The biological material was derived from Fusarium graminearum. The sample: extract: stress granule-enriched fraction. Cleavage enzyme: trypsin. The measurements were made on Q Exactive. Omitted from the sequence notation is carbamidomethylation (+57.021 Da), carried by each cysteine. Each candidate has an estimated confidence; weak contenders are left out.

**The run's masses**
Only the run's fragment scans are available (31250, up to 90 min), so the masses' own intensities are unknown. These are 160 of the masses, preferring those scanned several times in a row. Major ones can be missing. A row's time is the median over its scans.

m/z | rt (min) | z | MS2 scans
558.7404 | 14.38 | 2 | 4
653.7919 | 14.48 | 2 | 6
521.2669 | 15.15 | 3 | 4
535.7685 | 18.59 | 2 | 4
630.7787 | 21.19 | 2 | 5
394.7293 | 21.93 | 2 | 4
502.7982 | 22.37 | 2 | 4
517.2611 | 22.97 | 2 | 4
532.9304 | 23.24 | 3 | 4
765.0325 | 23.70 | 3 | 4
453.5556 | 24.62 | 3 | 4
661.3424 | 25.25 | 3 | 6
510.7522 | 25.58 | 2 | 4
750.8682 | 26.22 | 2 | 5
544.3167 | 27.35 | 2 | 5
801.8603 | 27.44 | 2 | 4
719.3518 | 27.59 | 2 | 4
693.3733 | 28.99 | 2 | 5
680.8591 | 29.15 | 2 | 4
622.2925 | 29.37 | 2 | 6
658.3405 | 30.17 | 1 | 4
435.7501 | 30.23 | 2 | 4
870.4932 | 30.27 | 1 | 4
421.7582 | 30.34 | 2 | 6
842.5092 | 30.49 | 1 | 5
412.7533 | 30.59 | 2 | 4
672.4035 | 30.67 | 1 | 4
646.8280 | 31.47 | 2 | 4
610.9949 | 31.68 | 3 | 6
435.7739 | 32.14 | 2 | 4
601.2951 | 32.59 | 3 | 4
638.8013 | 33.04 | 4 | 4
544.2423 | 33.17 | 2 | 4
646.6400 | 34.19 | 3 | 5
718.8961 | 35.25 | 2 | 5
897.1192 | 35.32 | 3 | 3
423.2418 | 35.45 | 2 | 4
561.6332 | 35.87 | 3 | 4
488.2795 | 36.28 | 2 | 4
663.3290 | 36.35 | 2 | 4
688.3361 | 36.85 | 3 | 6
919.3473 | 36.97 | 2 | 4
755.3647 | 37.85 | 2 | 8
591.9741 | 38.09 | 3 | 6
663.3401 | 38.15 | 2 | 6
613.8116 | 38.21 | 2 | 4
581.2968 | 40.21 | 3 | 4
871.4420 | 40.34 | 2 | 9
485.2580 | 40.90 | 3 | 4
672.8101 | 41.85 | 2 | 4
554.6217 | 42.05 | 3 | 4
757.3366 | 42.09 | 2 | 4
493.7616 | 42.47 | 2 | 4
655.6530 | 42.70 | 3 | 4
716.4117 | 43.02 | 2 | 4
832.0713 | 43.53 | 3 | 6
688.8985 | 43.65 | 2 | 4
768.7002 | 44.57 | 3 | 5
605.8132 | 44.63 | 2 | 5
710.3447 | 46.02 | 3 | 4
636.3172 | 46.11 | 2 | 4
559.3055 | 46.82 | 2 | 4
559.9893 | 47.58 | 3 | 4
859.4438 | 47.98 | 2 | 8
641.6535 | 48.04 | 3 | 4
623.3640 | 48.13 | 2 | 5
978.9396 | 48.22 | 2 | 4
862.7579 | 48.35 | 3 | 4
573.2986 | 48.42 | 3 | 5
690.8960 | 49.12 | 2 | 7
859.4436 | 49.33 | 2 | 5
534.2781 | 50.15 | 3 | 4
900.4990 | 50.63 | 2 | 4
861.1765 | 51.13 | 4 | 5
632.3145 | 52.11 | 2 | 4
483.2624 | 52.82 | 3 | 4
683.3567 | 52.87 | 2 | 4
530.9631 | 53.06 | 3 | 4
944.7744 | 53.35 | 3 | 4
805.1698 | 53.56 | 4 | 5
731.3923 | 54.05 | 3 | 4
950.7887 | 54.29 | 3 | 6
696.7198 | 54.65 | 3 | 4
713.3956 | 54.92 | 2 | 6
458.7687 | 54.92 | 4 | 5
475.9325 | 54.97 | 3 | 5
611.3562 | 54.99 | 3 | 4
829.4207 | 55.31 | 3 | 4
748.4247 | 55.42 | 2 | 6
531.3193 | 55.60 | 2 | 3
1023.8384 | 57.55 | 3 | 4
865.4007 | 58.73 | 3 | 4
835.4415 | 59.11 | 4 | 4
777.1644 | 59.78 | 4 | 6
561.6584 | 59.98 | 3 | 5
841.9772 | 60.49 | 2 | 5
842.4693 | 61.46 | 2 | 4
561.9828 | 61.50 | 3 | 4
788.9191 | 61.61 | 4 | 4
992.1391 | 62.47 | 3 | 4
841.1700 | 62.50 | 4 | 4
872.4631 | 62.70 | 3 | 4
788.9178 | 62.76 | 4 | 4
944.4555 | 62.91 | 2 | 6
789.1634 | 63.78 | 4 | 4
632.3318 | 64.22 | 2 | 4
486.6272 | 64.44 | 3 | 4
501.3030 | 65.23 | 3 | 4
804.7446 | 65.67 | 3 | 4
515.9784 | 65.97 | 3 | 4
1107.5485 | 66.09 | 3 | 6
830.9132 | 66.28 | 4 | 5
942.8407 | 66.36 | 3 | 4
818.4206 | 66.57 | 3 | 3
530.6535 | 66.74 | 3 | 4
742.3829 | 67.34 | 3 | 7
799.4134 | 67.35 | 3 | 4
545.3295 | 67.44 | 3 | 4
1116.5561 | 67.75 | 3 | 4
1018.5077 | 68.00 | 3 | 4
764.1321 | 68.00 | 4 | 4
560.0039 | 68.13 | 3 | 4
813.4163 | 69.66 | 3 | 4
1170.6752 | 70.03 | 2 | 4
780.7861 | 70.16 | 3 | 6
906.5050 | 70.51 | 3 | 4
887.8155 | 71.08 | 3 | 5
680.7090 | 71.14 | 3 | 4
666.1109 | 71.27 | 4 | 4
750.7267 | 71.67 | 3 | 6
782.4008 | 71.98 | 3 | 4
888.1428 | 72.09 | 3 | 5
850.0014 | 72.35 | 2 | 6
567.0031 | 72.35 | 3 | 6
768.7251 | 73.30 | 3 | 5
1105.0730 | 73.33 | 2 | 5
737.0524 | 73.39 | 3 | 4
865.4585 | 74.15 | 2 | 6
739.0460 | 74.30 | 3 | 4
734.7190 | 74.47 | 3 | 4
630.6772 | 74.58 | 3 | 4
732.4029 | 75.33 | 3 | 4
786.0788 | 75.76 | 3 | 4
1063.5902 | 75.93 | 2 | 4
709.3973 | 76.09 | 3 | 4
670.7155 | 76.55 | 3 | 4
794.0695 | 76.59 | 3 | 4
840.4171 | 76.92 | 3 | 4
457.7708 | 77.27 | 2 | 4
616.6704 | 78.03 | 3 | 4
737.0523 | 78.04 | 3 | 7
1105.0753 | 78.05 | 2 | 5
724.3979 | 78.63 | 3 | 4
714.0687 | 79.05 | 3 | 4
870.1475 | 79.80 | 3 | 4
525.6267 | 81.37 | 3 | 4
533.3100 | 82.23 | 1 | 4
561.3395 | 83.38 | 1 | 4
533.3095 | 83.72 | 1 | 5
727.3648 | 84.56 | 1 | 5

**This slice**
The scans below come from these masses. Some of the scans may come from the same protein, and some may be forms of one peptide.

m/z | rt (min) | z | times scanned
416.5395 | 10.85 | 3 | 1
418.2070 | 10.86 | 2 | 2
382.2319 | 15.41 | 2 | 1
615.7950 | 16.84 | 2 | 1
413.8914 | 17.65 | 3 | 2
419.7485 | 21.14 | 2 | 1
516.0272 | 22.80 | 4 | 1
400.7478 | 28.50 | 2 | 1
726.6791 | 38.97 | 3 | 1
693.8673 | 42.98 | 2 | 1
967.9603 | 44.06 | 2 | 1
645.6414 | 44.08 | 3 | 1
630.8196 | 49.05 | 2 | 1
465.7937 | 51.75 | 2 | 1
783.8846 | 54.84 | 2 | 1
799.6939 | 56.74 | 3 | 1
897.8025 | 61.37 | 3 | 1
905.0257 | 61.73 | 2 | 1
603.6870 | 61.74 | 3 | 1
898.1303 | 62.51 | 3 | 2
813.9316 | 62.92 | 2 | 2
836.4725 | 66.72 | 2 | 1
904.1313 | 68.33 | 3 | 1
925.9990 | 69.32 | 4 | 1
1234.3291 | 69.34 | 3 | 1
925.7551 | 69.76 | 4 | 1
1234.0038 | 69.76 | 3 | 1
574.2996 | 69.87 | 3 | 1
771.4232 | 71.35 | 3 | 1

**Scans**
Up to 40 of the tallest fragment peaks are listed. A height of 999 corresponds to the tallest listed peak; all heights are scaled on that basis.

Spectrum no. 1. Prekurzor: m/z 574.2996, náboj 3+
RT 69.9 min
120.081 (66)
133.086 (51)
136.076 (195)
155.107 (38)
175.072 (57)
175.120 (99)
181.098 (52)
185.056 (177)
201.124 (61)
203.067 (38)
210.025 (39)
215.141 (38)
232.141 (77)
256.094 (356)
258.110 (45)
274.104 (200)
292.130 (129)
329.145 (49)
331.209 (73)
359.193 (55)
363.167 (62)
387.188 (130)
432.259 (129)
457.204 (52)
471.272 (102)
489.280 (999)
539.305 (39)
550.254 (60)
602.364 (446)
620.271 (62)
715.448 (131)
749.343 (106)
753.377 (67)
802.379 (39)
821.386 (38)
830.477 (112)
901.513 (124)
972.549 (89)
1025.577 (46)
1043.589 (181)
Peptide: DSAIYQAAADLLGTVGR
P(correct): 99%
Interpreted peaks: immonium Y = 136.076; a2 = 175.072; y1 = 175.120; b2-H2O = 185.056; internal TV = 201.124; b2 = 203.067; y2 = 232.141; b3-H2O = 256.094; internal AAD = 258.110; b3 = 274.104; internal YQ = 292.130; internal AAAD = 329.145; y3 = 331.209; a4 = 359.193; internal YQA = 363.167; b4 = 387.188; y4 = 432.259; y5-H2O = 471.272; y5 = 489.280; b5 = 550.254; y6 = 602.364; y7 = 715.448; b7 = 749.343; b8-H2O = 802.379; y8 = 830.477; y9 = 901.513; y10 = 972.549; y11-H2O = 1025.577; y11 = 1043.589

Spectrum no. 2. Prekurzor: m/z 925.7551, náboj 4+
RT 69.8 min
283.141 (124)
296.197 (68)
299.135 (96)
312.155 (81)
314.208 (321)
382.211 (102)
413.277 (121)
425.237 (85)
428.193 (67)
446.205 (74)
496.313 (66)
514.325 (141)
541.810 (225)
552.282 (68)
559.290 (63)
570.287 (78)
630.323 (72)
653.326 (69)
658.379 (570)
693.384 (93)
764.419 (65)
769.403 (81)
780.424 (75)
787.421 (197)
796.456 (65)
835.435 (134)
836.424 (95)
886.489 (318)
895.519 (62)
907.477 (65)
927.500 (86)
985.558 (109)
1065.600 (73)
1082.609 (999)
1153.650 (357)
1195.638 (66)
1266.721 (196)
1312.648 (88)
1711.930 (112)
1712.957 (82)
Peptide: TVLVTPGQVSTPLFYGVQTPNSFIAPVVEPVDVTK
P(correct): 90%
Interpreted peaks: internal PGQ = 283.141; b3-H2O = 296.197; internal PNS = 299.135; internal PVD = 312.155; b3 = 314.208; internal PGQV = 382.211; b4 = 413.277; internal PVVE = 425.237; internal PNSF = 446.205; b5-H2O = 496.313; b5 = 514.325; y10++ = 541.810; internal PNSFI = 559.290; internal PGQVST = 570.287; internal PNSFIA = 630.323; y6 = 658.379; y7-H2O = 769.403; y7 = 787.421; b8 = 796.456; y8 = 886.489; b9 = 895.519; y9 = 985.558; b11-H2O = 1065.600; y10 = 1082.609; y11 = 1153.650; y16 = 1711.930

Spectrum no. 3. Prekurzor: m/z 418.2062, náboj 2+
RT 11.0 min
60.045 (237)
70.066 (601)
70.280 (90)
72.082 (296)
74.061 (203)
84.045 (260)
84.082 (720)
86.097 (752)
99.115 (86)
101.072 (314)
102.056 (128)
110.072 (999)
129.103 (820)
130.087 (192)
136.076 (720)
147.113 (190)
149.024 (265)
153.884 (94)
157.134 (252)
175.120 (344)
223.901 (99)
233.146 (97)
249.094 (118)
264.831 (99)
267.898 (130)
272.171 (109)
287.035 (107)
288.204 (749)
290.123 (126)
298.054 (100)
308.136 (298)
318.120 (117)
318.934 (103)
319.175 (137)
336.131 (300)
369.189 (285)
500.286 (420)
Peptide: (-17.03)-QSHPDIR
P(correct): 60%
Interpreted peaks: immonium S = 60.045; immonium P = 70.066; a1 = 84.045; immonium L/I = 86.097; immonium Q = 101.072; immonium H = 110.072; y1 = 175.120; y2 = 288.204; a3 = 308.136; b3-H2O = 318.120; y5++ = 319.175; b3 = 336.131; y4 = 500.286

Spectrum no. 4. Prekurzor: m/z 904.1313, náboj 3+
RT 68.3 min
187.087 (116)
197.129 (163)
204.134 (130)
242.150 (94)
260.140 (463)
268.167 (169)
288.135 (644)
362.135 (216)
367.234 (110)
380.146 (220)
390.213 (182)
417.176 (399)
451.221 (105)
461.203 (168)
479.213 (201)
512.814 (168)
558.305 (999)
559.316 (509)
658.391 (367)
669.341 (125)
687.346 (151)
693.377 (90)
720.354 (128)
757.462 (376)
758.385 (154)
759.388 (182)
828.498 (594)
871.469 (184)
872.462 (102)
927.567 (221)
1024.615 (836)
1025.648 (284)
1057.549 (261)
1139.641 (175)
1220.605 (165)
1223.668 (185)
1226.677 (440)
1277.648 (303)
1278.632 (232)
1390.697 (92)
Peptide: YDTVIQTFGLCSVSDPVAVVNNLAK
P(correct): 90%
Interpreted peaks: internal PV = 197.129; internal IQ = 242.150; internal PVA = 268.167; b3-H2O = 362.135; internal PVAV = 367.234; b3 = 380.146; a4 = 451.221; b4-H2O = 461.203; b4 = 479.213; y10++ = 512.814; y5 = 559.316; y6 = 658.391; b6 = 720.354; y7 = 757.462; y8 = 828.498; y9 = 927.567; y10 = 1024.615; y11 = 1139.641; y12 = 1226.677
Another precursor seems to contribute: TWEIGYWLAEPAWGK (2+), giving y2 = 204.134; b2 = 288.135; y3 = 390.213; b3 = 417.176; y5 = 558.305; y6 = 687.346; y7 = 758.385; y8 = 871.469; y9 = 1057.549; y10 = 1220.605

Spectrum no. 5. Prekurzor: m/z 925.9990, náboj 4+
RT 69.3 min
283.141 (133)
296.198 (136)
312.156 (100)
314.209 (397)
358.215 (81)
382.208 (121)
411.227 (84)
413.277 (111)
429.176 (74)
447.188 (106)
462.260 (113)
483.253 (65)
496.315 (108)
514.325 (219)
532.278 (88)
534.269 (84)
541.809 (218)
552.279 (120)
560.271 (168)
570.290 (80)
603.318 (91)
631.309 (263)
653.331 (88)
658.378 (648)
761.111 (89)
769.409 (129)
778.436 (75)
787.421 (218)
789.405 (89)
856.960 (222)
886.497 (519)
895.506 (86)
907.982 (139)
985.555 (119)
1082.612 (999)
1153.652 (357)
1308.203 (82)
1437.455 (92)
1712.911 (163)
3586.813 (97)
Relative to scan 2, the neutral mass is about 0.98 Da heavier. Shared peaks include that scan's b5, y6, y7, y8, y9, y10, y10++ and y11. Moved by the same mass: that scan's y16 to 1712.911.
Peptide: TVLVTPGQVSTPLFYGVQTPN(+0.98)SFIAPVVEPVDVTK
P(correct): 90%
Interpreted peaks: internal PGQ = 283.141; b3-H2O = 296.198; internal PVD = 312.156; b3 = 314.209; internal PLF = 358.215; internal PGQV = 382.208; internal PVDV = 411.227; b4 = 413.277; internal PN(+0.98)SF = 447.188; y4 = 462.260; b5-H2O = 496.315; b5 = 514.325; y10++ = 541.809; internal PN(+0.98)SFI = 560.271; internal PGQVST = 570.290; internal PN(+0.98)SFIA = 631.309; y6 = 658.378; y7-H2O = 769.409; y7 = 787.421; y16++ = 856.960; y8 = 886.497; y9 = 985.555; y10 = 1082.612; y11 = 1153.652; y16 = 1712.911

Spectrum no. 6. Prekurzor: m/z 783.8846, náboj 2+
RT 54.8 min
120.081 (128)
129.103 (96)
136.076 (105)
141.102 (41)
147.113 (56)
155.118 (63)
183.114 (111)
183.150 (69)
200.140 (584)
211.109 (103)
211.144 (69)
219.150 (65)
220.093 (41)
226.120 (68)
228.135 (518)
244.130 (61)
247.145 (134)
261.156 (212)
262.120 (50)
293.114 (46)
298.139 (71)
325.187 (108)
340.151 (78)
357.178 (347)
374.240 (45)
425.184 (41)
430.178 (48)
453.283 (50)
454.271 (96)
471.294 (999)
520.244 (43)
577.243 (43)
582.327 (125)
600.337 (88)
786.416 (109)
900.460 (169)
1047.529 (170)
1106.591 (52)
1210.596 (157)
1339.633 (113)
Peptide: NLEYFNWEPLNK
P(correct): 99%
Interpreted peaks: immonium F = 120.081; y1-H2O = 129.103; immonium Y = 136.076; y1 = 147.113; internal PL-CO = 183.150; a2 = 200.140; b2-NH3 = 211.109; internal PL = 211.144; b2 = 228.135; y2-NH3 = 244.130; y2 = 261.156; internal FN = 262.120; internal EY = 293.114; internal PLN = 325.187; b3-NH3 = 340.151; b3 = 357.178; y3 = 374.240; internal YFN = 425.184; y4-H2O = 453.283; y4-NH3 = 454.271; y4 = 471.294; b4 = 520.244; internal FNWE = 577.243; y5-H2O = 582.327; y5 = 600.337; y6 = 786.416; y7 = 900.460; y8 = 1047.529; y9 = 1210.596; y10 = 1339.633

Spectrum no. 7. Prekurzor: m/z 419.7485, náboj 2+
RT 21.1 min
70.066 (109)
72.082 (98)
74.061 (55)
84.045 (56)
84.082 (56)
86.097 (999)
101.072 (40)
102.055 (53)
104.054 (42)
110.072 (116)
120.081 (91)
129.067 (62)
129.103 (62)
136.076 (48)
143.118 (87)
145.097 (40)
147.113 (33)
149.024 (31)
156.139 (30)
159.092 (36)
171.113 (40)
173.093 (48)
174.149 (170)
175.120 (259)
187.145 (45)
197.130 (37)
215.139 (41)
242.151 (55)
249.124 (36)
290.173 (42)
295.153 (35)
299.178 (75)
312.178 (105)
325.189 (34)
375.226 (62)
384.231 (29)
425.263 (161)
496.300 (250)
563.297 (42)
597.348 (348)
Peptide: AGLTALHR
P(correct): 99%
Interpreted peaks: immonium T = 74.061; immonium L/I = 86.097; a2 = 101.072; immonium H = 110.072; b2 = 129.067; internal GL-CO = 143.118; internal TA-CO = 145.097; internal GL = 171.113; internal TA = 173.093; y1 = 175.120; internal LT-CO = 187.145; internal LT-H2O = 197.130; internal LT = 215.139; b3 = 242.151; y5-H2O++ = 290.173; y2-NH3 = 295.153; y5++ = 299.178; y2 = 312.178; b4-H2O = 325.189; y7-H2O++ = 375.226; y7++ = 384.231; y3 = 425.263; y4 = 496.300; y5 = 597.348

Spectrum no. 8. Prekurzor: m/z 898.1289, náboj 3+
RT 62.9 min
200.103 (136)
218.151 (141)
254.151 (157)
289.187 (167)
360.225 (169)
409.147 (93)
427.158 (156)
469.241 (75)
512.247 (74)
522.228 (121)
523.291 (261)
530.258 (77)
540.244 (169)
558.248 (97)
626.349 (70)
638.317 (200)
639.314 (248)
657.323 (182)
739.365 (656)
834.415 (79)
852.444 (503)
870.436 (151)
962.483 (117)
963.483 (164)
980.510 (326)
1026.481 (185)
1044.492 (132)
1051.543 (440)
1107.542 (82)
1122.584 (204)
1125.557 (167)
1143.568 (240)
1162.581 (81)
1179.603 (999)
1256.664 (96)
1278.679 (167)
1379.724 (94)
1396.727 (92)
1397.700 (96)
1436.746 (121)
Peptide: GGN(+0.98)GGTIVNVSSVIGTVGAAQLTDYAAAK
P(correct): 90%
Interpreted peaks: internal AQ = 200.103; y2 = 218.151; y3 = 289.187; y4 = 360.225; b6-H2O = 427.158; y5 = 523.291; a7 = 530.258; b7-H2O = 540.244; b7 = 558.248; y6 = 638.317; b8-H2O = 639.314; b8 = 657.323; y7 = 739.365; y8 = 852.444; b10 = 870.436; y9-NH3 = 963.483; y9 = 980.510; b12-H2O = 1026.481; b12 = 1044.492; y10 = 1051.543; y11 = 1122.584; b13-H2O = 1125.557; b13 = 1143.568; y12-NH3 = 1162.581; y12 = 1179.603; b14 = 1256.664; y13 = 1278.679; y14 = 1379.724; b16-H2O = 1396.727; b16-NH3 = 1397.700; y15 = 1436.746

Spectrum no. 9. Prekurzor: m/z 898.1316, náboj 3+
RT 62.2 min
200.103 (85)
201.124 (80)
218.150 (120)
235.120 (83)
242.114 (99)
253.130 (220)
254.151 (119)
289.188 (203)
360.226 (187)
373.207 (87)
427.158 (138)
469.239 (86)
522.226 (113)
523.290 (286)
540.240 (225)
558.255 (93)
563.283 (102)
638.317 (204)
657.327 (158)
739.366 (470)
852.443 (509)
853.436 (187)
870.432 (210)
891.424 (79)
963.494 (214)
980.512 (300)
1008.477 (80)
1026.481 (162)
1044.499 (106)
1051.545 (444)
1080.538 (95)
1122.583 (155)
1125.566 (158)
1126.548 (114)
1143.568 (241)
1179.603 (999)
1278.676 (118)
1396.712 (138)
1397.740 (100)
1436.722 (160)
Same precursor as scan 8. Shared peaks include scan 8's y6, y7, y8, y9, y10, y11, y12 and y13.
Peptide: GGN(+0.98)GGTIVNVSSVIGTVGAAQLTDYAAAK
P(correct): 90%
Interpreted peaks: internal AQ = 200.103; y2-NH3 = 201.124; y2 = 218.150; y3 = 289.188; y4 = 360.226; internal VSSV = 373.207; b6-H2O = 427.158; y5 = 523.290; b7-H2O = 540.240; b7 = 558.255; y6 = 638.317; b8 = 657.327; y7 = 739.366; y8 = 852.443; b10 = 870.432; y9 = 980.512; b12-H2O = 1026.481; b12 = 1044.499; y10 = 1051.545; y11 = 1122.583; b13-H2O = 1125.566; b13-NH3 = 1126.548; b13 = 1143.568; y12 = 1179.603; y13 = 1278.676; b16-H2O = 1396.712

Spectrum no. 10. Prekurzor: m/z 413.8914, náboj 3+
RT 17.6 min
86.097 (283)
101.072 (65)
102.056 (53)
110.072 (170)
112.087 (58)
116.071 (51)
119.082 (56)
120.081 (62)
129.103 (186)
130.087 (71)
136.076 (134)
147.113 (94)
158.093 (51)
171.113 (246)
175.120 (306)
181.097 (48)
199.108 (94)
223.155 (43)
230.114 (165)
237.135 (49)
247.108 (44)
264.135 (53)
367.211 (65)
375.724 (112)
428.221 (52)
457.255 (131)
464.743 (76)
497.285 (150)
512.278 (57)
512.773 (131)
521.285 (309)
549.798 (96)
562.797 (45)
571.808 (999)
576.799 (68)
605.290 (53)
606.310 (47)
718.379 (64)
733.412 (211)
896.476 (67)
Peptide: PTQYPRPPQR
P(correct): 99%
Interpreted peaks: immonium Q = 101.072; immonium R-NH3 = 112.087; immonium Y = 136.076; y1-NH3 = 158.093; a2 = 171.113; y1 = 175.120; b2-H2O = 181.097; b2 = 199.108; internal TQ = 230.114; y6-NH3++ = 367.211; y6++ = 375.724; y7++ = 457.255; y4 = 497.285; y8-NH3++ = 512.773; y8++ = 521.285; y9++ = 571.808; y6-NH3 = 733.412; y7-NH3 = 896.476

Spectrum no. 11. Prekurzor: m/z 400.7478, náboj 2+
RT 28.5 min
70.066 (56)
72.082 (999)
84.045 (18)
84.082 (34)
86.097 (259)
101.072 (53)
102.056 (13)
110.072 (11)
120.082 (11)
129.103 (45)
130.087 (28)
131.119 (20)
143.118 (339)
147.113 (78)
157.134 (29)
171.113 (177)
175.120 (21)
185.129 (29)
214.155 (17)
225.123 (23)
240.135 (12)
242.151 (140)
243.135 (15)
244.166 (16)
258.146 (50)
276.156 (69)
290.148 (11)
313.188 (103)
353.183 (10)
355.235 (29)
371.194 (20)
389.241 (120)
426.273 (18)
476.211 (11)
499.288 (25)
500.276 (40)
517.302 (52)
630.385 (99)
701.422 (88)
Peptide: VALQIEK
P(correct): 99%
Interpreted peaks: immonium V = 72.082; immonium E-H2O = 84.045; immonium K-NH3 = 84.082; immonium L/I = 86.097; immonium Q = 101.072; immonium E = 102.056; y1-H2O = 129.103; y1-NH3 = 130.087; a2 = 143.118; y1 = 147.113; internal AL-CO = 157.134; b2 = 171.113; internal AL = 185.129; internal LQ-CO = 214.155; internal IE-H2O = 225.123; internal LQ = 242.151; internal IE = 243.135; y2-H2O = 258.146; y2 = 276.156; internal ALQ = 313.188; internal QIE-H2O = 353.183; internal LQI = 355.235; internal QIE = 371.194; y3 = 389.241; internal ALQI = 426.273; y4-H2O = 499.288; y4-NH3 = 500.276; y4 = 517.302; y5 = 630.385; y6 = 701.422

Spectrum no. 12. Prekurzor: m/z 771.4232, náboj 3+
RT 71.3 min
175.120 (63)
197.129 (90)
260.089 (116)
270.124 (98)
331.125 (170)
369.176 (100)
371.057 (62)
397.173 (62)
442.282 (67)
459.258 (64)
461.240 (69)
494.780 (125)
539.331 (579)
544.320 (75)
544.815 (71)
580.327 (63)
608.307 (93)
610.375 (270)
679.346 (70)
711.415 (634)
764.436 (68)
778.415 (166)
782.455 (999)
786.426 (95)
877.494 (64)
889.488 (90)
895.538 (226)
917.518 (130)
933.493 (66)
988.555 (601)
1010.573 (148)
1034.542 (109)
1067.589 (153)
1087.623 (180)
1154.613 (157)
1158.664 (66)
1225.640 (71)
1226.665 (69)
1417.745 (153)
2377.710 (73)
Peptide: VPIPSYLFAVASGDIATAPIGPR
P(correct): 98%
Interpreted peaks: y1 = 175.120; b2 = 197.129; internal SGD = 260.089; internal ASGD = 331.125; y4 = 442.282; internal IPSY = 461.240; y5 = 539.331; internal PSYLF = 608.307; y6 = 610.375; internal PSYLFA = 679.346; y7 = 711.415; y8-H2O = 764.436; y8 = 782.455; y9 = 895.538; b8 = 917.518; b9 = 988.555; y10 = 1010.573; y11 = 1067.589; b10 = 1087.623; y12 = 1154.613; b11 = 1158.664; y13 = 1225.640; b14 = 1417.745

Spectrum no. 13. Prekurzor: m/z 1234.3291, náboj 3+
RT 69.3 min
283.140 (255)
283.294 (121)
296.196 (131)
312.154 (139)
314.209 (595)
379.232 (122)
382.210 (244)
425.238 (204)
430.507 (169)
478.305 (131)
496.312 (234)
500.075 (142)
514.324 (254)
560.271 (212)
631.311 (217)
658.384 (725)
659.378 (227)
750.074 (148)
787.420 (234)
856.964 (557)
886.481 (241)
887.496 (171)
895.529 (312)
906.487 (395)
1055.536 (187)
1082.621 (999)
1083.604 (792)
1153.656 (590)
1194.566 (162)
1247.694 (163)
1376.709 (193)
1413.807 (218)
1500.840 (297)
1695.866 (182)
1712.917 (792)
Same neutral mass as scan 5, in a different charge state and at about the same time. Shared peaks include that scan's b5, y6, y7, y8, y10, y11, y16 and y16++.
Peptide: TVLVTPGQVSTPLFYGVQTPN(+0.98)SFIAPVVEPVDVTK
P(correct): 90%
Interpreted peaks: internal PGQ = 283.140; b3-H2O = 296.196; b3 = 314.209; internal PGQV = 382.210; internal PVVE = 425.238; b5-H2O = 496.312; b5 = 514.324; internal PN(+0.98)SFI = 560.271; internal PN(+0.98)SFIA = 631.311; y6 = 658.384; y7 = 787.420; y16++ = 856.964; y8 = 886.481; b9 = 895.529; y10 = 1082.621; b11 = 1083.604; y11 = 1153.656; y13 = 1413.807; y14 = 1500.840; y16-NH3 = 1695.866; y16 = 1712.917

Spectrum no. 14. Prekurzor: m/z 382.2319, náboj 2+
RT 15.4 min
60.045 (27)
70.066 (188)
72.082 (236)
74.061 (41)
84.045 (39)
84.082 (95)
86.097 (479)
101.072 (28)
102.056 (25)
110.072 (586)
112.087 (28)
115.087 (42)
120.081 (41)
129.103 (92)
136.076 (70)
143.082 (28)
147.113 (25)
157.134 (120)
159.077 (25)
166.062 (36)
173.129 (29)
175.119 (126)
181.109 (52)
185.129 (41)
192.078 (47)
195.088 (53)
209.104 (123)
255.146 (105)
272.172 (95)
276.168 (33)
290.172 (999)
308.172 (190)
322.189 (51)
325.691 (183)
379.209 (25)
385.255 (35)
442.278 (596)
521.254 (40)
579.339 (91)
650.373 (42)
Peptide: IAHGIPR
P(correct): 99%
Interpreted peaks: immonium P = 70.066; immonium L/I = 86.097; immonium H = 110.072; immonium R-NH3 = 112.087; a2 = 157.134; y1 = 175.119; internal AH-CO = 181.109; b2 = 185.129; internal HG = 195.088; internal AH = 209.104; y2-NH3 = 255.146; y2 = 272.172; y5++ = 290.172; internal HGI = 308.172; b3 = 322.189; y6++ = 325.691; b4 = 379.209; y3 = 385.255; y4 = 442.278; y5 = 579.339; y6 = 650.373

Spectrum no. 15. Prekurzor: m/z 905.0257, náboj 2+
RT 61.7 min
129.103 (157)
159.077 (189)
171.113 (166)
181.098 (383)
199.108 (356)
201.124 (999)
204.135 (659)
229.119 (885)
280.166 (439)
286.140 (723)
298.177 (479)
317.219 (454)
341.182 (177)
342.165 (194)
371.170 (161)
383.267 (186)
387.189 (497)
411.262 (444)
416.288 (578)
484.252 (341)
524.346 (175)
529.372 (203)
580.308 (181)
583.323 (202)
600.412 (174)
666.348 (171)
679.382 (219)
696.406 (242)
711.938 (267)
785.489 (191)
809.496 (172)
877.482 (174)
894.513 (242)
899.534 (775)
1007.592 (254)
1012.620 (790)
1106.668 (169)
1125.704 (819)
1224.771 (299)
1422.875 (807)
Peptide: DLGTPTVLINNAAIVIGK
P(correct): 99%
Interpreted peaks: y1-H2O = 129.103; internal GT = 159.077; internal LG = 171.113; internal TP-H2O = 181.098; internal TP = 199.108; a2 = 201.124; y2 = 204.135; b2 = 229.119; internal PTV-H2O = 280.166; b3 = 286.140; internal PTV = 298.177; y3 = 317.219; internal NNAA = 371.170; internal IVIG = 383.267; b4 = 387.189; internal PTVL = 411.262; y4 = 416.288; internal PTVLI = 524.346; y5 = 529.372; y6 = 600.412; b7-H2O = 666.348; y14++ = 711.938; y8 = 785.489; y9 = 899.534; y10 = 1012.620; y11 = 1125.704; y12 = 1224.771; y14 = 1422.875

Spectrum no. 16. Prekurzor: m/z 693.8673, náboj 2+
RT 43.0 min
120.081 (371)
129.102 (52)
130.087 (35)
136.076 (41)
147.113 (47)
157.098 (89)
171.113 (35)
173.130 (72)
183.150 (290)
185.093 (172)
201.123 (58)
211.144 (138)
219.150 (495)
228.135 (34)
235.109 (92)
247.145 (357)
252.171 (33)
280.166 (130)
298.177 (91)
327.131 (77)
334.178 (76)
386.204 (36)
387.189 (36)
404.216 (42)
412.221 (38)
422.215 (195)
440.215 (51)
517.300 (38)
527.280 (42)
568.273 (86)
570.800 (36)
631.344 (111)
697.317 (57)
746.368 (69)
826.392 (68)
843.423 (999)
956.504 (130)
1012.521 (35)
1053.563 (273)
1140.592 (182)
Peptide: VFSPLPDNLQEK
P(correct): 99%
Interpreted peaks: immonium F = 120.081; y1-H2O = 129.102; y1-NH3 = 130.087; y1 = 147.113; internal SP-CO = 157.098; internal PL-CO = 183.150; internal SP = 185.093; internal PL = 211.144; a2 = 219.150; internal NL = 228.135; internal FS = 235.109; b2 = 247.145; internal SPL-H2O = 280.166; internal SPL = 298.177; internal PDN = 327.131; b3 = 334.178; y3-H2O = 386.204; y3-NH3 = 387.189; y3 = 404.216; y7++ = 422.215; internal LPDN = 440.215; y4 = 517.300; y9++ = 527.280; internal PDNLQ = 568.273; y10++ = 570.800; y5 = 631.344; internal PDNLQE = 697.317; y6 = 746.368; y7-NH3 = 826.392; y7 = 843.423; y8 = 956.504; y9 = 1053.563; y10 = 1140.592

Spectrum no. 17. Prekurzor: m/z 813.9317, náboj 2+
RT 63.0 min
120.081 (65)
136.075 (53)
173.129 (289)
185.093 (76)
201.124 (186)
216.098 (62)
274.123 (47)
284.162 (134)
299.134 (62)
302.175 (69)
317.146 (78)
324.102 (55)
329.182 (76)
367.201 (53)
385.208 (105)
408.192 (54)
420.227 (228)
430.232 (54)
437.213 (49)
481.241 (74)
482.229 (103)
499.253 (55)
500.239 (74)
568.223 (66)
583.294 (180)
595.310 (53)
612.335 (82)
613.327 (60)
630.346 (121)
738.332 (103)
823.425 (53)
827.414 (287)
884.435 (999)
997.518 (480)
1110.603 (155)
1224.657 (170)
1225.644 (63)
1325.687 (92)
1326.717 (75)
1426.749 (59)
Peptide: SLTTNLLGPFYCLK
P(correct): 99%
Interpreted peaks: immonium F = 120.081; immonium Y = 136.075; a2 = 173.129; b2 = 201.124; internal TN = 216.098; internal CL = 274.123; b3-H2O = 284.162; internal TTN-H2O = 299.134; b3 = 302.175; internal TTN = 317.146; internal YC = 324.102; internal TNL = 329.182; b4-H2O = 385.208; internal PFY = 408.192; y3 = 420.227; internal LTTN = 430.232; b5-NH3 = 500.239; internal PFYC = 568.223; y4 = 583.294; b6-H2O = 612.335; b6-NH3 = 613.327; b6 = 630.346; y6 = 827.414; y7 = 884.435; y8 = 997.518; y9 = 1110.603; y10 = 1224.657; y11 = 1325.687; y12 = 1426.749

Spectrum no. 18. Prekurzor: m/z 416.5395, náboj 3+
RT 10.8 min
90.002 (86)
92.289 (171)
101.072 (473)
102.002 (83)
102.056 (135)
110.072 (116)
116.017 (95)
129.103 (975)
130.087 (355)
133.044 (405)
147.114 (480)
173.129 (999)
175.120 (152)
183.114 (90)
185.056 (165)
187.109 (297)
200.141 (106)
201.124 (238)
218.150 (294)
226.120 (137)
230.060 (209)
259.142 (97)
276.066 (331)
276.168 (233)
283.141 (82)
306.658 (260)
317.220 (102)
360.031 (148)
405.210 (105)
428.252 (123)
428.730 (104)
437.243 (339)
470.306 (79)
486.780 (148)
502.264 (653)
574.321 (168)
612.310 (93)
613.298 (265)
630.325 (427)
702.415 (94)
Peptide: CDVGNKEQVAK
P(correct): 99%
Interpreted peaks: immonium Q = 101.072; immonium E = 102.056; y1-H2O = 129.103; y1-NH3 = 130.087; a1 = 133.044; y1 = 147.114; y2-H2O = 200.141; y2-NH3 = 201.124; y2 = 218.150; b2 = 276.066; y3 = 317.220; y4-NH3 = 428.252; y8-NH3++ = 428.730; y8++ = 437.243; y9++ = 486.780; y5 = 574.321; y6 = 702.415

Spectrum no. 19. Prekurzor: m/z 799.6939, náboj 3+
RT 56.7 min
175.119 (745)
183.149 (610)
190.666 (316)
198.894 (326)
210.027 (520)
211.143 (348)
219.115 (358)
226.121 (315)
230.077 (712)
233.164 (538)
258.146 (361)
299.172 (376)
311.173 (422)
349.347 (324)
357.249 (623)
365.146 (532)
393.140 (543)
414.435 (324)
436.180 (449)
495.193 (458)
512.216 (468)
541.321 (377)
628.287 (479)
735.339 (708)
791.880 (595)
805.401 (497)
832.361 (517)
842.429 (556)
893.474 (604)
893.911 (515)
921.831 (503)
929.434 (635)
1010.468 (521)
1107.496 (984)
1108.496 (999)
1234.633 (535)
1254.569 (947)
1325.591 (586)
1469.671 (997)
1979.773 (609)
Peptide: not identified

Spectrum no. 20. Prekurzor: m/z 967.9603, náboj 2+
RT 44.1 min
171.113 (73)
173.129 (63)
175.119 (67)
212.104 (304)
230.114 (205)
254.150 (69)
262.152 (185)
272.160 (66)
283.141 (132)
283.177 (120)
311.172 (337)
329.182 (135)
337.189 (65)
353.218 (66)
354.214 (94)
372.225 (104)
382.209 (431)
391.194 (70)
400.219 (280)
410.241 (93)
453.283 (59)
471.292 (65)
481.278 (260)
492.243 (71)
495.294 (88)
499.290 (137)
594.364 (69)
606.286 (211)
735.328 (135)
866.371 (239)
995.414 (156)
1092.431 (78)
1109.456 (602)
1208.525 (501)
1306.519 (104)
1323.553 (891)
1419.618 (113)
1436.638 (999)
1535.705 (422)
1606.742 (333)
Peptide: GATVAVLDVNEMENTESR
P(correct): 99%
Interpreted peaks: internal VA = 171.113; y1 = 175.119; b3-H2O = 212.104; b3 = 230.114; internal ATV-H2O = 254.150; y2 = 262.152; internal ATV = 272.160; b4-H2O = 311.172; b4 = 329.182; a5 = 372.225; b5-H2O = 382.209; y3 = 391.194; b5 = 400.219; a6 = 471.292; b6-H2O = 481.278; y4 = 492.243; b6 = 499.290; b7-H2O = 594.364; y5 = 606.286; y6 = 735.328; y7 = 866.371; y8 = 995.414; y9-NH3 = 1092.431; y9 = 1109.456; y10 = 1208.525; y11-NH3 = 1306.519; y11 = 1323.553; y12-NH3 = 1419.618; y12 = 1436.638; y13 = 1535.705; y14 = 1606.742

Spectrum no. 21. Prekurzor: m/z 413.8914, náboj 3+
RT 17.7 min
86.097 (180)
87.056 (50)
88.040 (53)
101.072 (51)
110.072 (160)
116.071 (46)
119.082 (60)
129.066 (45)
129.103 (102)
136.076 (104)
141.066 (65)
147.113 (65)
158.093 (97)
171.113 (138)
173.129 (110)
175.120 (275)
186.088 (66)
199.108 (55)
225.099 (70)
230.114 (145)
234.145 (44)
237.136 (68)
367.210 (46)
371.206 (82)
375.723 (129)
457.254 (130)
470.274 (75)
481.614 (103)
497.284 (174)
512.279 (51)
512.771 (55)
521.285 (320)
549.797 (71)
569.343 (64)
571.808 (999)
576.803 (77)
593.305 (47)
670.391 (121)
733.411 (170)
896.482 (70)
The same precursor as scan 10 and at about the same time. Shared peaks include that scan's b2, y1, y4, y6++, y7++, y8++ and y9++.
Peptide: PTQYPRPPQR
P(correct): 99%
Interpreted peaks: immonium Q = 101.072; immonium Y = 136.076; y1-NH3 = 158.093; a2 = 171.113; y1 = 175.120; b2 = 199.108; internal TQ = 230.114; y6-NH3++ = 367.210; y6++ = 375.723; y7++ = 457.254; y4 = 497.284; y8-NH3++ = 512.771; y8++ = 521.285; y9++ = 571.808; y6-NH3 = 733.411; y7-NH3 = 896.482

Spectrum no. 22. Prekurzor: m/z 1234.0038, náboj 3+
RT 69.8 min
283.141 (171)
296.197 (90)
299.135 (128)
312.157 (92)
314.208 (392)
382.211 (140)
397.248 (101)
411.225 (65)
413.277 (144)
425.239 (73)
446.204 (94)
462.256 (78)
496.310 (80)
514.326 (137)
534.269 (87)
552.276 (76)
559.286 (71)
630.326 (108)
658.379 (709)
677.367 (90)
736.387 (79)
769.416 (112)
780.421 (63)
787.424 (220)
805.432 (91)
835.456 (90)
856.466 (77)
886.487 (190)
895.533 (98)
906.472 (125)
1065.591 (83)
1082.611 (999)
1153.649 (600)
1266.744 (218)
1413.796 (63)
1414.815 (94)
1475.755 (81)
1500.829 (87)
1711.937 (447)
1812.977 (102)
The same neutral mass as scan 2, in a different charge state and at about the same time. Recurring here: that scan's b5, b9, y6, y7, y8, y10, y11 and y16.
Peptide: TVLVTPGQVSTPLFYGVQTPNSFIAPVVEPVDVTK
P(correct): 90%
Interpreted peaks: internal PGQ = 283.141; b3-H2O = 296.197; internal PNS = 299.135; internal PVD = 312.157; b3 = 314.208; internal PGQV = 382.211; internal PVDV = 411.225; b4 = 413.277; internal PVVE = 425.239; internal PNSF = 446.204; y4 = 462.256; b5-H2O = 496.310; b5 = 514.326; internal PNSFI = 559.286; internal PNSFIA = 630.326; y6 = 658.379; internal PLFYGV = 677.367; y7-H2O = 769.416; y7 = 787.424; y16++ = 856.466; y8 = 886.487; b9 = 895.533; b11-H2O = 1065.591; y10 = 1082.611; y11 = 1153.649; y12 = 1266.744; y13 = 1413.796; y14 = 1500.829; y16 = 1711.937; y17 = 1812.977

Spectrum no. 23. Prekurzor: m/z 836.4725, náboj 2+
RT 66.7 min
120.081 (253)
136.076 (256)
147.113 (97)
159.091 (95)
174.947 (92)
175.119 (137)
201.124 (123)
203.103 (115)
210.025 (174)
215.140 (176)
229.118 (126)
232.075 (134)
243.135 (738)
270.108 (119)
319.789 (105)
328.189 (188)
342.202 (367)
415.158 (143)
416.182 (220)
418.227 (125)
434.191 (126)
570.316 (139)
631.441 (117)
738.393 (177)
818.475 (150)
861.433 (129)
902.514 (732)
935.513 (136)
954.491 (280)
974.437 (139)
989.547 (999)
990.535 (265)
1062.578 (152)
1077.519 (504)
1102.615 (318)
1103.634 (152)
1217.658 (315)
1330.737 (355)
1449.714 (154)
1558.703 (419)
Peptide: LEVLDISPVFAEAIR
P(correct): 99%
Interpreted peaks: immonium F = 120.081; y1 = 175.119; internal IS = 201.124; a2 = 215.140; internal EV = 229.118; b2 = 243.135; internal VLD = 328.189; b3 = 342.202; b5 = 570.316; y8 = 902.514; y9 = 989.547; y11 = 1217.658; y12 = 1330.737

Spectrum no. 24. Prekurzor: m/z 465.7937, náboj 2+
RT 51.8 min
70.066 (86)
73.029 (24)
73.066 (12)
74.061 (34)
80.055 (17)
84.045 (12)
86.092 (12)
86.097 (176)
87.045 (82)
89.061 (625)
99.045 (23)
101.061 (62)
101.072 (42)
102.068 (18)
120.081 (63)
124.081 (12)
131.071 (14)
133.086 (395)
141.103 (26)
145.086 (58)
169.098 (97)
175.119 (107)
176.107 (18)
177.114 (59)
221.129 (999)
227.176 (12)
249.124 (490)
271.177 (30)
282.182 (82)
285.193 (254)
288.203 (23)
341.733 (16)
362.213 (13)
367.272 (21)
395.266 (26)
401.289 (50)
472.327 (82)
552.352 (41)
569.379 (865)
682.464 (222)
Peptide: TFLPAIIR
P(correct): 99%
Interpreted peaks: immonium P = 70.066; a1 = 74.061; immonium L/I = 86.097; immonium F = 120.081; internal PA-CO = 141.103; internal PA = 169.098; y1 = 175.119; a2 = 221.129; internal II = 227.176; b2 = 249.124; y2-NH3 = 271.177; internal LPA = 282.182; y5++ = 285.193; y2 = 288.203; y6++ = 341.733; b3 = 362.213; internal LPAI = 395.266; y3 = 401.289; y4 = 472.327; y5-NH3 = 552.352; y5 = 569.379; y6 = 682.464

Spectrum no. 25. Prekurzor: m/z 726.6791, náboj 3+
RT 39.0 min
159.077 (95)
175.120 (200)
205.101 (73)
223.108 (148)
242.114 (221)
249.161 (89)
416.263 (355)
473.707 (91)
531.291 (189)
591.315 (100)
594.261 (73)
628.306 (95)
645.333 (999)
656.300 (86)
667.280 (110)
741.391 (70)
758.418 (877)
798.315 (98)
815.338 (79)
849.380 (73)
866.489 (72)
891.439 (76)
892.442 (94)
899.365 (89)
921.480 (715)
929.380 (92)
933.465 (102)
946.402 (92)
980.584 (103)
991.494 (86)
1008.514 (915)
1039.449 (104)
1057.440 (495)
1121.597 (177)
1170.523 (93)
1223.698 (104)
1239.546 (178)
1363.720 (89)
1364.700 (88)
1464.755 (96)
Peptide: ASTMADHTGGQLSYLNDQLR
P(correct): 99%
Interpreted peaks: b2 = 159.077; y1 = 175.120; b3-H2O = 242.114; y3 = 416.263; y4 = 531.291; y5-NH3 = 628.306; y5 = 645.333; y6-NH3 = 741.391; y6 = 758.418; b8 = 815.338; y7 = 921.480; b10 = 929.380; y8-NH3 = 991.494; y8 = 1008.514; b11 = 1057.440; y9 = 1121.597; b12 = 1170.523; b13-H2O = 1239.546; y13 = 1464.755

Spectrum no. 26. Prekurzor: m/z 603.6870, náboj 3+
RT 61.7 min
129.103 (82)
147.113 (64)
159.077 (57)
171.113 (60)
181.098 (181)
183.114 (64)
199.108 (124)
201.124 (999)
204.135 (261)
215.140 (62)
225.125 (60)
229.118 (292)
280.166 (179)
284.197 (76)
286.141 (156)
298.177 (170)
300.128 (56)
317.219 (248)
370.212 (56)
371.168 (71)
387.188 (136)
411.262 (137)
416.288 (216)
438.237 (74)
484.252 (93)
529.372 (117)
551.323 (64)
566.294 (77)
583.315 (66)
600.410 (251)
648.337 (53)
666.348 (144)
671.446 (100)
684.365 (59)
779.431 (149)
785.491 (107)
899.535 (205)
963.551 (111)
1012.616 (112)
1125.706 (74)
Same neutral mass as scan 15, in a different charge state and at about the same time. Shared peaks include scan 15's y3, y4, y5, y6, y8, y9, y10 and y11.
Peptide: DLGTPTVLINNAAIVIGK
P(correct): 99%
Interpreted peaks: y1-H2O = 129.103; y1 = 147.113; internal GT = 159.077; internal LG = 171.113; internal TP-H2O = 181.098; internal TP = 199.108; a2 = 201.124; y2 = 204.135; b2 = 229.118; internal PTV-H2O = 280.166; internal AIV = 284.197; b3 = 286.141; internal PTV = 298.177; y3 = 317.219; internal NAAI = 370.212; internal NNAA = 371.168; b4 = 387.188; internal PTVL = 411.262; y4 = 416.288; y5 = 529.372; y6 = 600.410; b7-H2O = 666.348; y7 = 671.446; b7 = 684.365; b8-H2O = 779.431; y8 = 785.491; y9 = 899.535; y10 = 1012.616; y11 = 1125.706

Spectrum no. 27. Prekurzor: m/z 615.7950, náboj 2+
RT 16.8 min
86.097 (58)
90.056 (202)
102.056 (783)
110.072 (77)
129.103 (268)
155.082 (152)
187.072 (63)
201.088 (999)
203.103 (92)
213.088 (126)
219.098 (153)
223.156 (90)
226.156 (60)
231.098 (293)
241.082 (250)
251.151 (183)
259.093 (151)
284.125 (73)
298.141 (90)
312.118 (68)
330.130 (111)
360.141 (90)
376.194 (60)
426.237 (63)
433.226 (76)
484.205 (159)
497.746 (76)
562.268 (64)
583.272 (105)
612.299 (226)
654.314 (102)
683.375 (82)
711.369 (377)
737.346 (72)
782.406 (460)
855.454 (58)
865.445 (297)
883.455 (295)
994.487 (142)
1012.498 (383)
Peptide: KPAEGEVATEEA
P(correct): 99%
Interpreted peaks: y1 = 90.056; immonium E = 102.056; internal EG = 187.072; y2-H2O = 201.088; internal TE-CO = 203.103; internal TE-H2O = 213.088; y2 = 219.098; b2 = 226.156; internal TE = 231.098; internal EE-H2O = 241.082; internal EE = 259.093; b6-NH3++ = 298.141; y3-H2O = 330.130; internal TEE = 360.141; b4 = 426.237; b9-H2O++ = 433.226; internal PAEGE = 484.205; b10-H2O++ = 497.746; b11-H2O++ = 562.268; internal PAEGEV = 583.272; b6 = 612.299; a7 = 683.375; b7 = 711.369; b8 = 782.406; a9 = 855.454; b9-H2O = 865.445; b9 = 883.455; b10-H2O = 994.487; b10 = 1012.498

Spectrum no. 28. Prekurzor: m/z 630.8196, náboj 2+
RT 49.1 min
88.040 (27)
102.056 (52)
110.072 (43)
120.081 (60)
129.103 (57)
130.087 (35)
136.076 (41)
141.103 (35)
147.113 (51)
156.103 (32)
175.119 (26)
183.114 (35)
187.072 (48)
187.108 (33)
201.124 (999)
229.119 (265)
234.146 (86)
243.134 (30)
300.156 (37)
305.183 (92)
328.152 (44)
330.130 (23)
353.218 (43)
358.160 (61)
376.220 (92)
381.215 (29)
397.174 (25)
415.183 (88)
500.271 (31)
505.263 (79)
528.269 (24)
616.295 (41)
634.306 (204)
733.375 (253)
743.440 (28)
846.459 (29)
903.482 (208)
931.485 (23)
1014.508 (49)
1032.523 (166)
Peptide: DIEGLVEEAASK
P(correct): 99%
Interpreted peaks: a1 = 88.040; immonium E = 102.056; y1-H2O = 129.103; y1-NH3 = 130.087; y1 = 147.113; internal EG = 187.072; a2 = 201.124; b2 = 229.119; y2 = 234.146; internal IE = 243.134; internal IEG = 300.156; y3 = 305.183; internal EEA = 330.130; b3 = 358.160; y4 = 376.220; b4-H2O = 397.174; b4 = 415.183; a5 = 500.271; y5 = 505.263; b5 = 528.269; y6-H2O = 616.295; y6 = 634.306; y7 = 733.375; y8 = 846.459; y9 = 903.482; y10-H2O = 1014.508; y10 = 1032.523

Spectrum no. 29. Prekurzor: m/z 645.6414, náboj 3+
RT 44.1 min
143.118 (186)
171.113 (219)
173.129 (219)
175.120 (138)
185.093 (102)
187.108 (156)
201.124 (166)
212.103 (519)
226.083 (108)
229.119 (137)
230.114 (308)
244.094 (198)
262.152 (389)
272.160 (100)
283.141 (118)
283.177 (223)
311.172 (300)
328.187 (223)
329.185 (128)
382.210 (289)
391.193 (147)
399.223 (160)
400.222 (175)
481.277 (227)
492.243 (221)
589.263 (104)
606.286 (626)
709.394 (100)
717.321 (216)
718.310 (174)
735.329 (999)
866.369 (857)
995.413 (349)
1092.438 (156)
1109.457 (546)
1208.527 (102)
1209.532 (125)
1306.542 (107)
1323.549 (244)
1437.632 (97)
Same neutral mass as scan 20, in a different charge state and at about the same time. The peaks in common include scan 20's y4, y5, y6, y7, y8, y9, y10 and y11.
Peptide: GATVAVLDVNEMENTESR
P(correct): 99%
Interpreted peaks: internal VA-CO = 143.118; internal VA = 171.113; internal TV-CO = 173.129; y1 = 175.120; internal TV = 201.124; b3-H2O = 212.103; internal NE-H2O = 226.083; internal LD = 229.119; b3 = 230.114; internal NE = 244.094; y2 = 262.152; internal ATV = 272.160; b4-H2O = 311.172; internal VLD = 328.187; b4 = 329.185; b5-H2O = 382.210; y3 = 391.193; internal AVLD = 399.223; b5 = 400.222; b6-H2O = 481.277; y4 = 492.243; y5-NH3 = 589.263; y5 = 606.286; b8-H2O = 709.394; y6-H2O = 717.321; y6-NH3 = 718.310; y6 = 735.329; y7 = 866.369; y8 = 995.413; y9-NH3 = 1092.438; y9 = 1109.457; y10 = 1208.527; y10 isotope = 1209.532; y11 = 1323.549

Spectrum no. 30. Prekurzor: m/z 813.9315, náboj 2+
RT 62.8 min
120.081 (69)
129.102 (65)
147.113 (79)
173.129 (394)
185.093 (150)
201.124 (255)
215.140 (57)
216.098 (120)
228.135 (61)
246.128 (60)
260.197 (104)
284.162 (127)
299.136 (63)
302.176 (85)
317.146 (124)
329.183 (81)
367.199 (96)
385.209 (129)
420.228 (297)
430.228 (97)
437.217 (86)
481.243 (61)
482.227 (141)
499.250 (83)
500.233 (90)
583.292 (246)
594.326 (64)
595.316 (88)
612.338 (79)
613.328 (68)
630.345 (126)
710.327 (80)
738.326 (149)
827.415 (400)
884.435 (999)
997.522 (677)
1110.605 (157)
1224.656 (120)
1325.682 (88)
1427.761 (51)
Same precursor as scan 17 and at about the same time. Shared peaks include that scan's y3, y4, y6, y7, y8, y9, y10 and y11.
Peptide: SLTTNLLGPFYCLK
P(correct): 99%
Interpreted peaks: immonium F = 120.081; y1-H2O = 129.102; y1 = 147.113; a2 = 173.129; b2 = 201.124; internal LT = 215.140; internal TN = 216.098; internal NL = 228.135; y2 = 260.197; b3-H2O = 284.162; internal TTN-H2O = 299.136; internal TTN = 317.146; internal TNL = 329.183; b4-H2O = 385.209; y3 = 420.228; internal LTTN = 430.228; b5-H2O = 499.250; b5-NH3 = 500.233; y4 = 583.292; b6-H2O = 612.338; b6-NH3 = 613.328; b6 = 630.345; y6 = 827.415; y7 = 884.435; y8 = 997.522; y9 = 1110.605; y10 = 1224.656; y11 = 1325.682

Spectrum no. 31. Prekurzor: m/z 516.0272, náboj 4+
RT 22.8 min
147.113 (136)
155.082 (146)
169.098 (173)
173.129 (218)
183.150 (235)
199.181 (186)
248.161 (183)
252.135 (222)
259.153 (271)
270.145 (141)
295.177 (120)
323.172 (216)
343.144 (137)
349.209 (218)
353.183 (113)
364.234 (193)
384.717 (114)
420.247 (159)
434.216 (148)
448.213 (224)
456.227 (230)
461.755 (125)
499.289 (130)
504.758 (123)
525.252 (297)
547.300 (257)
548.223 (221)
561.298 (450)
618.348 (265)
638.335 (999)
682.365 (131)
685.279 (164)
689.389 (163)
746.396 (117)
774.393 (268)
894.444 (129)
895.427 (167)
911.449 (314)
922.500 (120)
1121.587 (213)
Peptide: LIHSDAHHPIPGPATPATTK
P(correct): 99%
Interpreted peaks: y1 = 147.113; internal PG = 155.082; internal PA = 169.098; a2 = 199.181; y2 = 248.161; internal PGP = 252.135; y5++ = 259.153; internal PAT = 270.145; internal PGPA = 323.172; y3 = 349.209; b3 = 364.234; y8-H2O++ = 384.717; y4 = 420.247; b8++ = 456.227; y10-H2O++ = 461.755; y5-H2O = 499.289; b9++ = 504.758; b10++ = 561.298; y6 = 618.348; b12++ = 638.335; y7 = 689.389; a7 = 746.396; b7 = 774.393; b8 = 911.449; y10-H2O = 922.500; b10 = 1121.587

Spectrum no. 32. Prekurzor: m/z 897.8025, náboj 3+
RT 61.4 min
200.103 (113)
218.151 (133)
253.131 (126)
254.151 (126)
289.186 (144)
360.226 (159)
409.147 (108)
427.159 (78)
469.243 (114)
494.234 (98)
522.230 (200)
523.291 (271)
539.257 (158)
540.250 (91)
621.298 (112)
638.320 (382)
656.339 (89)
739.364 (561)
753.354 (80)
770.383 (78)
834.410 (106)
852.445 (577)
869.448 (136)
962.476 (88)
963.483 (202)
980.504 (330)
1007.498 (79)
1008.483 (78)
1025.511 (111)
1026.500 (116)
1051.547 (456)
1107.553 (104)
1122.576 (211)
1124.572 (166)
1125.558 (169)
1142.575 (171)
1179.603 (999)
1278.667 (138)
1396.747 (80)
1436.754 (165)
Compared with scan 8, this peptide measures about 0.98 Da lighter. Shared peaks include scan 8's y7, y8, y9, y10, y11, y12, y13 and y15. Shifted by that mass: scan 8's b8 to 656.339, b10 to 869.448, b13 to 1142.575.
Peptide: GGNGGTIVNVSSVIGTVGAAQLTDYAAAK
P(correct): 99%
Interpreted peaks: internal AQ = 200.103; y2 = 218.151; y3 = 289.186; y4 = 360.226; b6-NH3 = 427.159; y5 = 523.291; b7-H2O = 539.257; b7-NH3 = 540.250; y6-NH3 = 621.298; y6 = 638.320; b8 = 656.339; y7 = 739.364; b9-NH3 = 753.354; b9 = 770.383; y8 = 852.445; b10 = 869.448; y9-H2O = 962.476; y9-NH3 = 963.483; y9 = 980.504; b12-H2O = 1025.511; b12-NH3 = 1026.500; y10 = 1051.547; y11 = 1122.576; b13-H2O = 1124.572; b13-NH3 = 1125.558; b13 = 1142.575; y12 = 1179.603; y13 = 1278.667; y15 = 1436.754

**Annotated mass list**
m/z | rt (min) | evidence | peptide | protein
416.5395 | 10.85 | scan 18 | CDVGNKEQVAK | Ketoreductase domain-containing protein (A0A2H3FUH8)
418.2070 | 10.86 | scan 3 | (-17.03)-QSHPDIR (uncertain) | Ketoreductase domain-containing protein (A0A2H3FUH8), if the peptide is right
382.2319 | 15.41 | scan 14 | IAHGIPR | Ketoreductase domain-containing protein (A0A2H3FUH8)
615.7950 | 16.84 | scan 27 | KPAEGEVATEEA | Methyltransferase (A0A4E9E804)
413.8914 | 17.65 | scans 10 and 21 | PTQYPRPPQR | Ketoreductase domain-containing protein (A0A2H3FUH8)
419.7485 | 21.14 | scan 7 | AGLTALHR | Ketoreductase domain-containing protein (A0A2H3FUH8)
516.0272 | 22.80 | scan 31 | LIHSDAHHPIPGPATPATTK | Methyltransferase OMS1 (A0A2H3G8S4)
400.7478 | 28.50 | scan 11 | VALQIEK | Ketoreductase domain-containing protein (A0A2H3FUH8)
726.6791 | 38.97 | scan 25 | ASTMADHTGGQLSYLNDQLR | Methyltransferase OMS1 (A0A2H3G8S4)
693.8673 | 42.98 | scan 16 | VFSPLPDNLQEK | Methyltransferase (A0A4E9E804)
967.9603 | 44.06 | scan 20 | GATVAVLDVNEMENTESR | Ketoreductase domain-containing protein (A0A2H3FUH8)
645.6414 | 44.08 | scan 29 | GATVAVLDVNEMENTESR | Ketoreductase domain-containing protein (A0A2H3FUH8)
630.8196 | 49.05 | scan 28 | DIEGLVEEAASK | Methyltransferase OMS1 (A0A2H3G8S4)
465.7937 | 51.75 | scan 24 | TFLPAIIR | Ketoreductase domain-containing protein (A0A2H3FUH8)
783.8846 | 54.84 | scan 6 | NLEYFNWEPLNK | Methyltransferase OMS1 (A0A2H3G8S4)
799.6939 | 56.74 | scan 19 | unknown | -
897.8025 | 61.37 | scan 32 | GGNGGTIVNVSSVIGTVGAAQLTDYAAAK | Ketoreductase domain-containing protein (A0A2H3FUH8)
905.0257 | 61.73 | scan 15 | DLGTPTVLINNAAIVIGK | Ketoreductase domain-containing protein (A0A2H3FUH8)
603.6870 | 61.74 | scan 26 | DLGTPTVLINNAAIVIGK | Ketoreductase domain-containing protein (A0A2H3FUH8)
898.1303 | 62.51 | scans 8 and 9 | GGN(+0.98)GGTIVNVSSVIGTVGAAQLTDYAAAK | Ketoreductase domain-containing protein (A0A2H3FUH8)
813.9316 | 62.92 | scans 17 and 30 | SLTTNLLGPFYCLK | Ketoreductase domain-containing protein (A0A2H3FUH8)
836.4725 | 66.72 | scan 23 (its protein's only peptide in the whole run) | LEVLDISPVFAEAIR | ribose-phosphate diphosphokinase (A0A2H3H9K7) (rests on one peptide)
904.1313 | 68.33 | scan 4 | YDTVIQTFGLCSVSDPVAVVNNLAK | Methyltransferase OMS1 (A0A2H3G8S4)
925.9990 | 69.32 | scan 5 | TVLVTPGQVSTPLFYGVQTPN(+0.98)SFIAPVVEPVDVTK | Ketoreductase domain-containing protein (A0A2H3FUH8)
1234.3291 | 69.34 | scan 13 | TVLVTPGQVSTPLFYGVQTPN(+0.98)SFIAPVVEPVDVTK | Ketoreductase domain-containing protein (A0A2H3FUH8)
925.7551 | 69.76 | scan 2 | TVLVTPGQVSTPLFYGVQTPNSFIAPVVEPVDVTK | Ketoreductase domain-containing protein (A0A2H3FUH8)
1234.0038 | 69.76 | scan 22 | TVLVTPGQVSTPLFYGVQTPNSFIAPVVEPVDVTK | Ketoreductase domain-containing protein (A0A2H3FUH8)
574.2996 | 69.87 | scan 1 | DSAIYQAAADLLGTVGR | Leukotriene A(4) hydrolase (A0A2H3FTH7)
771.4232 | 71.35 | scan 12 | VPIPSYLFAVASGDIATAPIGPR | Leukotriene A(4) hydrolase (A0A2H3FTH7)

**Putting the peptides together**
- Scans 1 and 12: 2 peptides of Leukotriene A(4) hydrolase (FUG_LOCUS35111, A0A2H3FTH7, Gibberella zeae). These scans cover residues 227-249 and 579-595 of its 639 residues.
- Scans 2, 5, 7, 8, 9, 10, 11, 13, 14, 15, 17, 18, 20, 21, 22, 24, 26, 29, 30 and 32: 11 peptides of Ketoreductase domain-containing protein (FUG_LOCUS289683, A0A2H3FUH8, Gibberella zeae). These scans cover residues 2-11, 79-85, 115-132, 139-174, 187-245 and 260-294 of its 353 residues. Scan 3 may belong here too.
- Scans 4, 6, 25, 28 and 31: 5 peptides of Methyltransferase OMS1 (FUG_LOCUS669, A0A2H3G8S4, Gibberella zeae). These scans cover residues 181-192, 245-309 and 353-364 of its 396 residues.
- Scans 16 and 27: 2 peptides of Methyltransferase (FUG_LOCUS145320, A0A4E9E804, Gibberella zeae). These scans cover residues 332-343 and 435-446 of its 446 residues.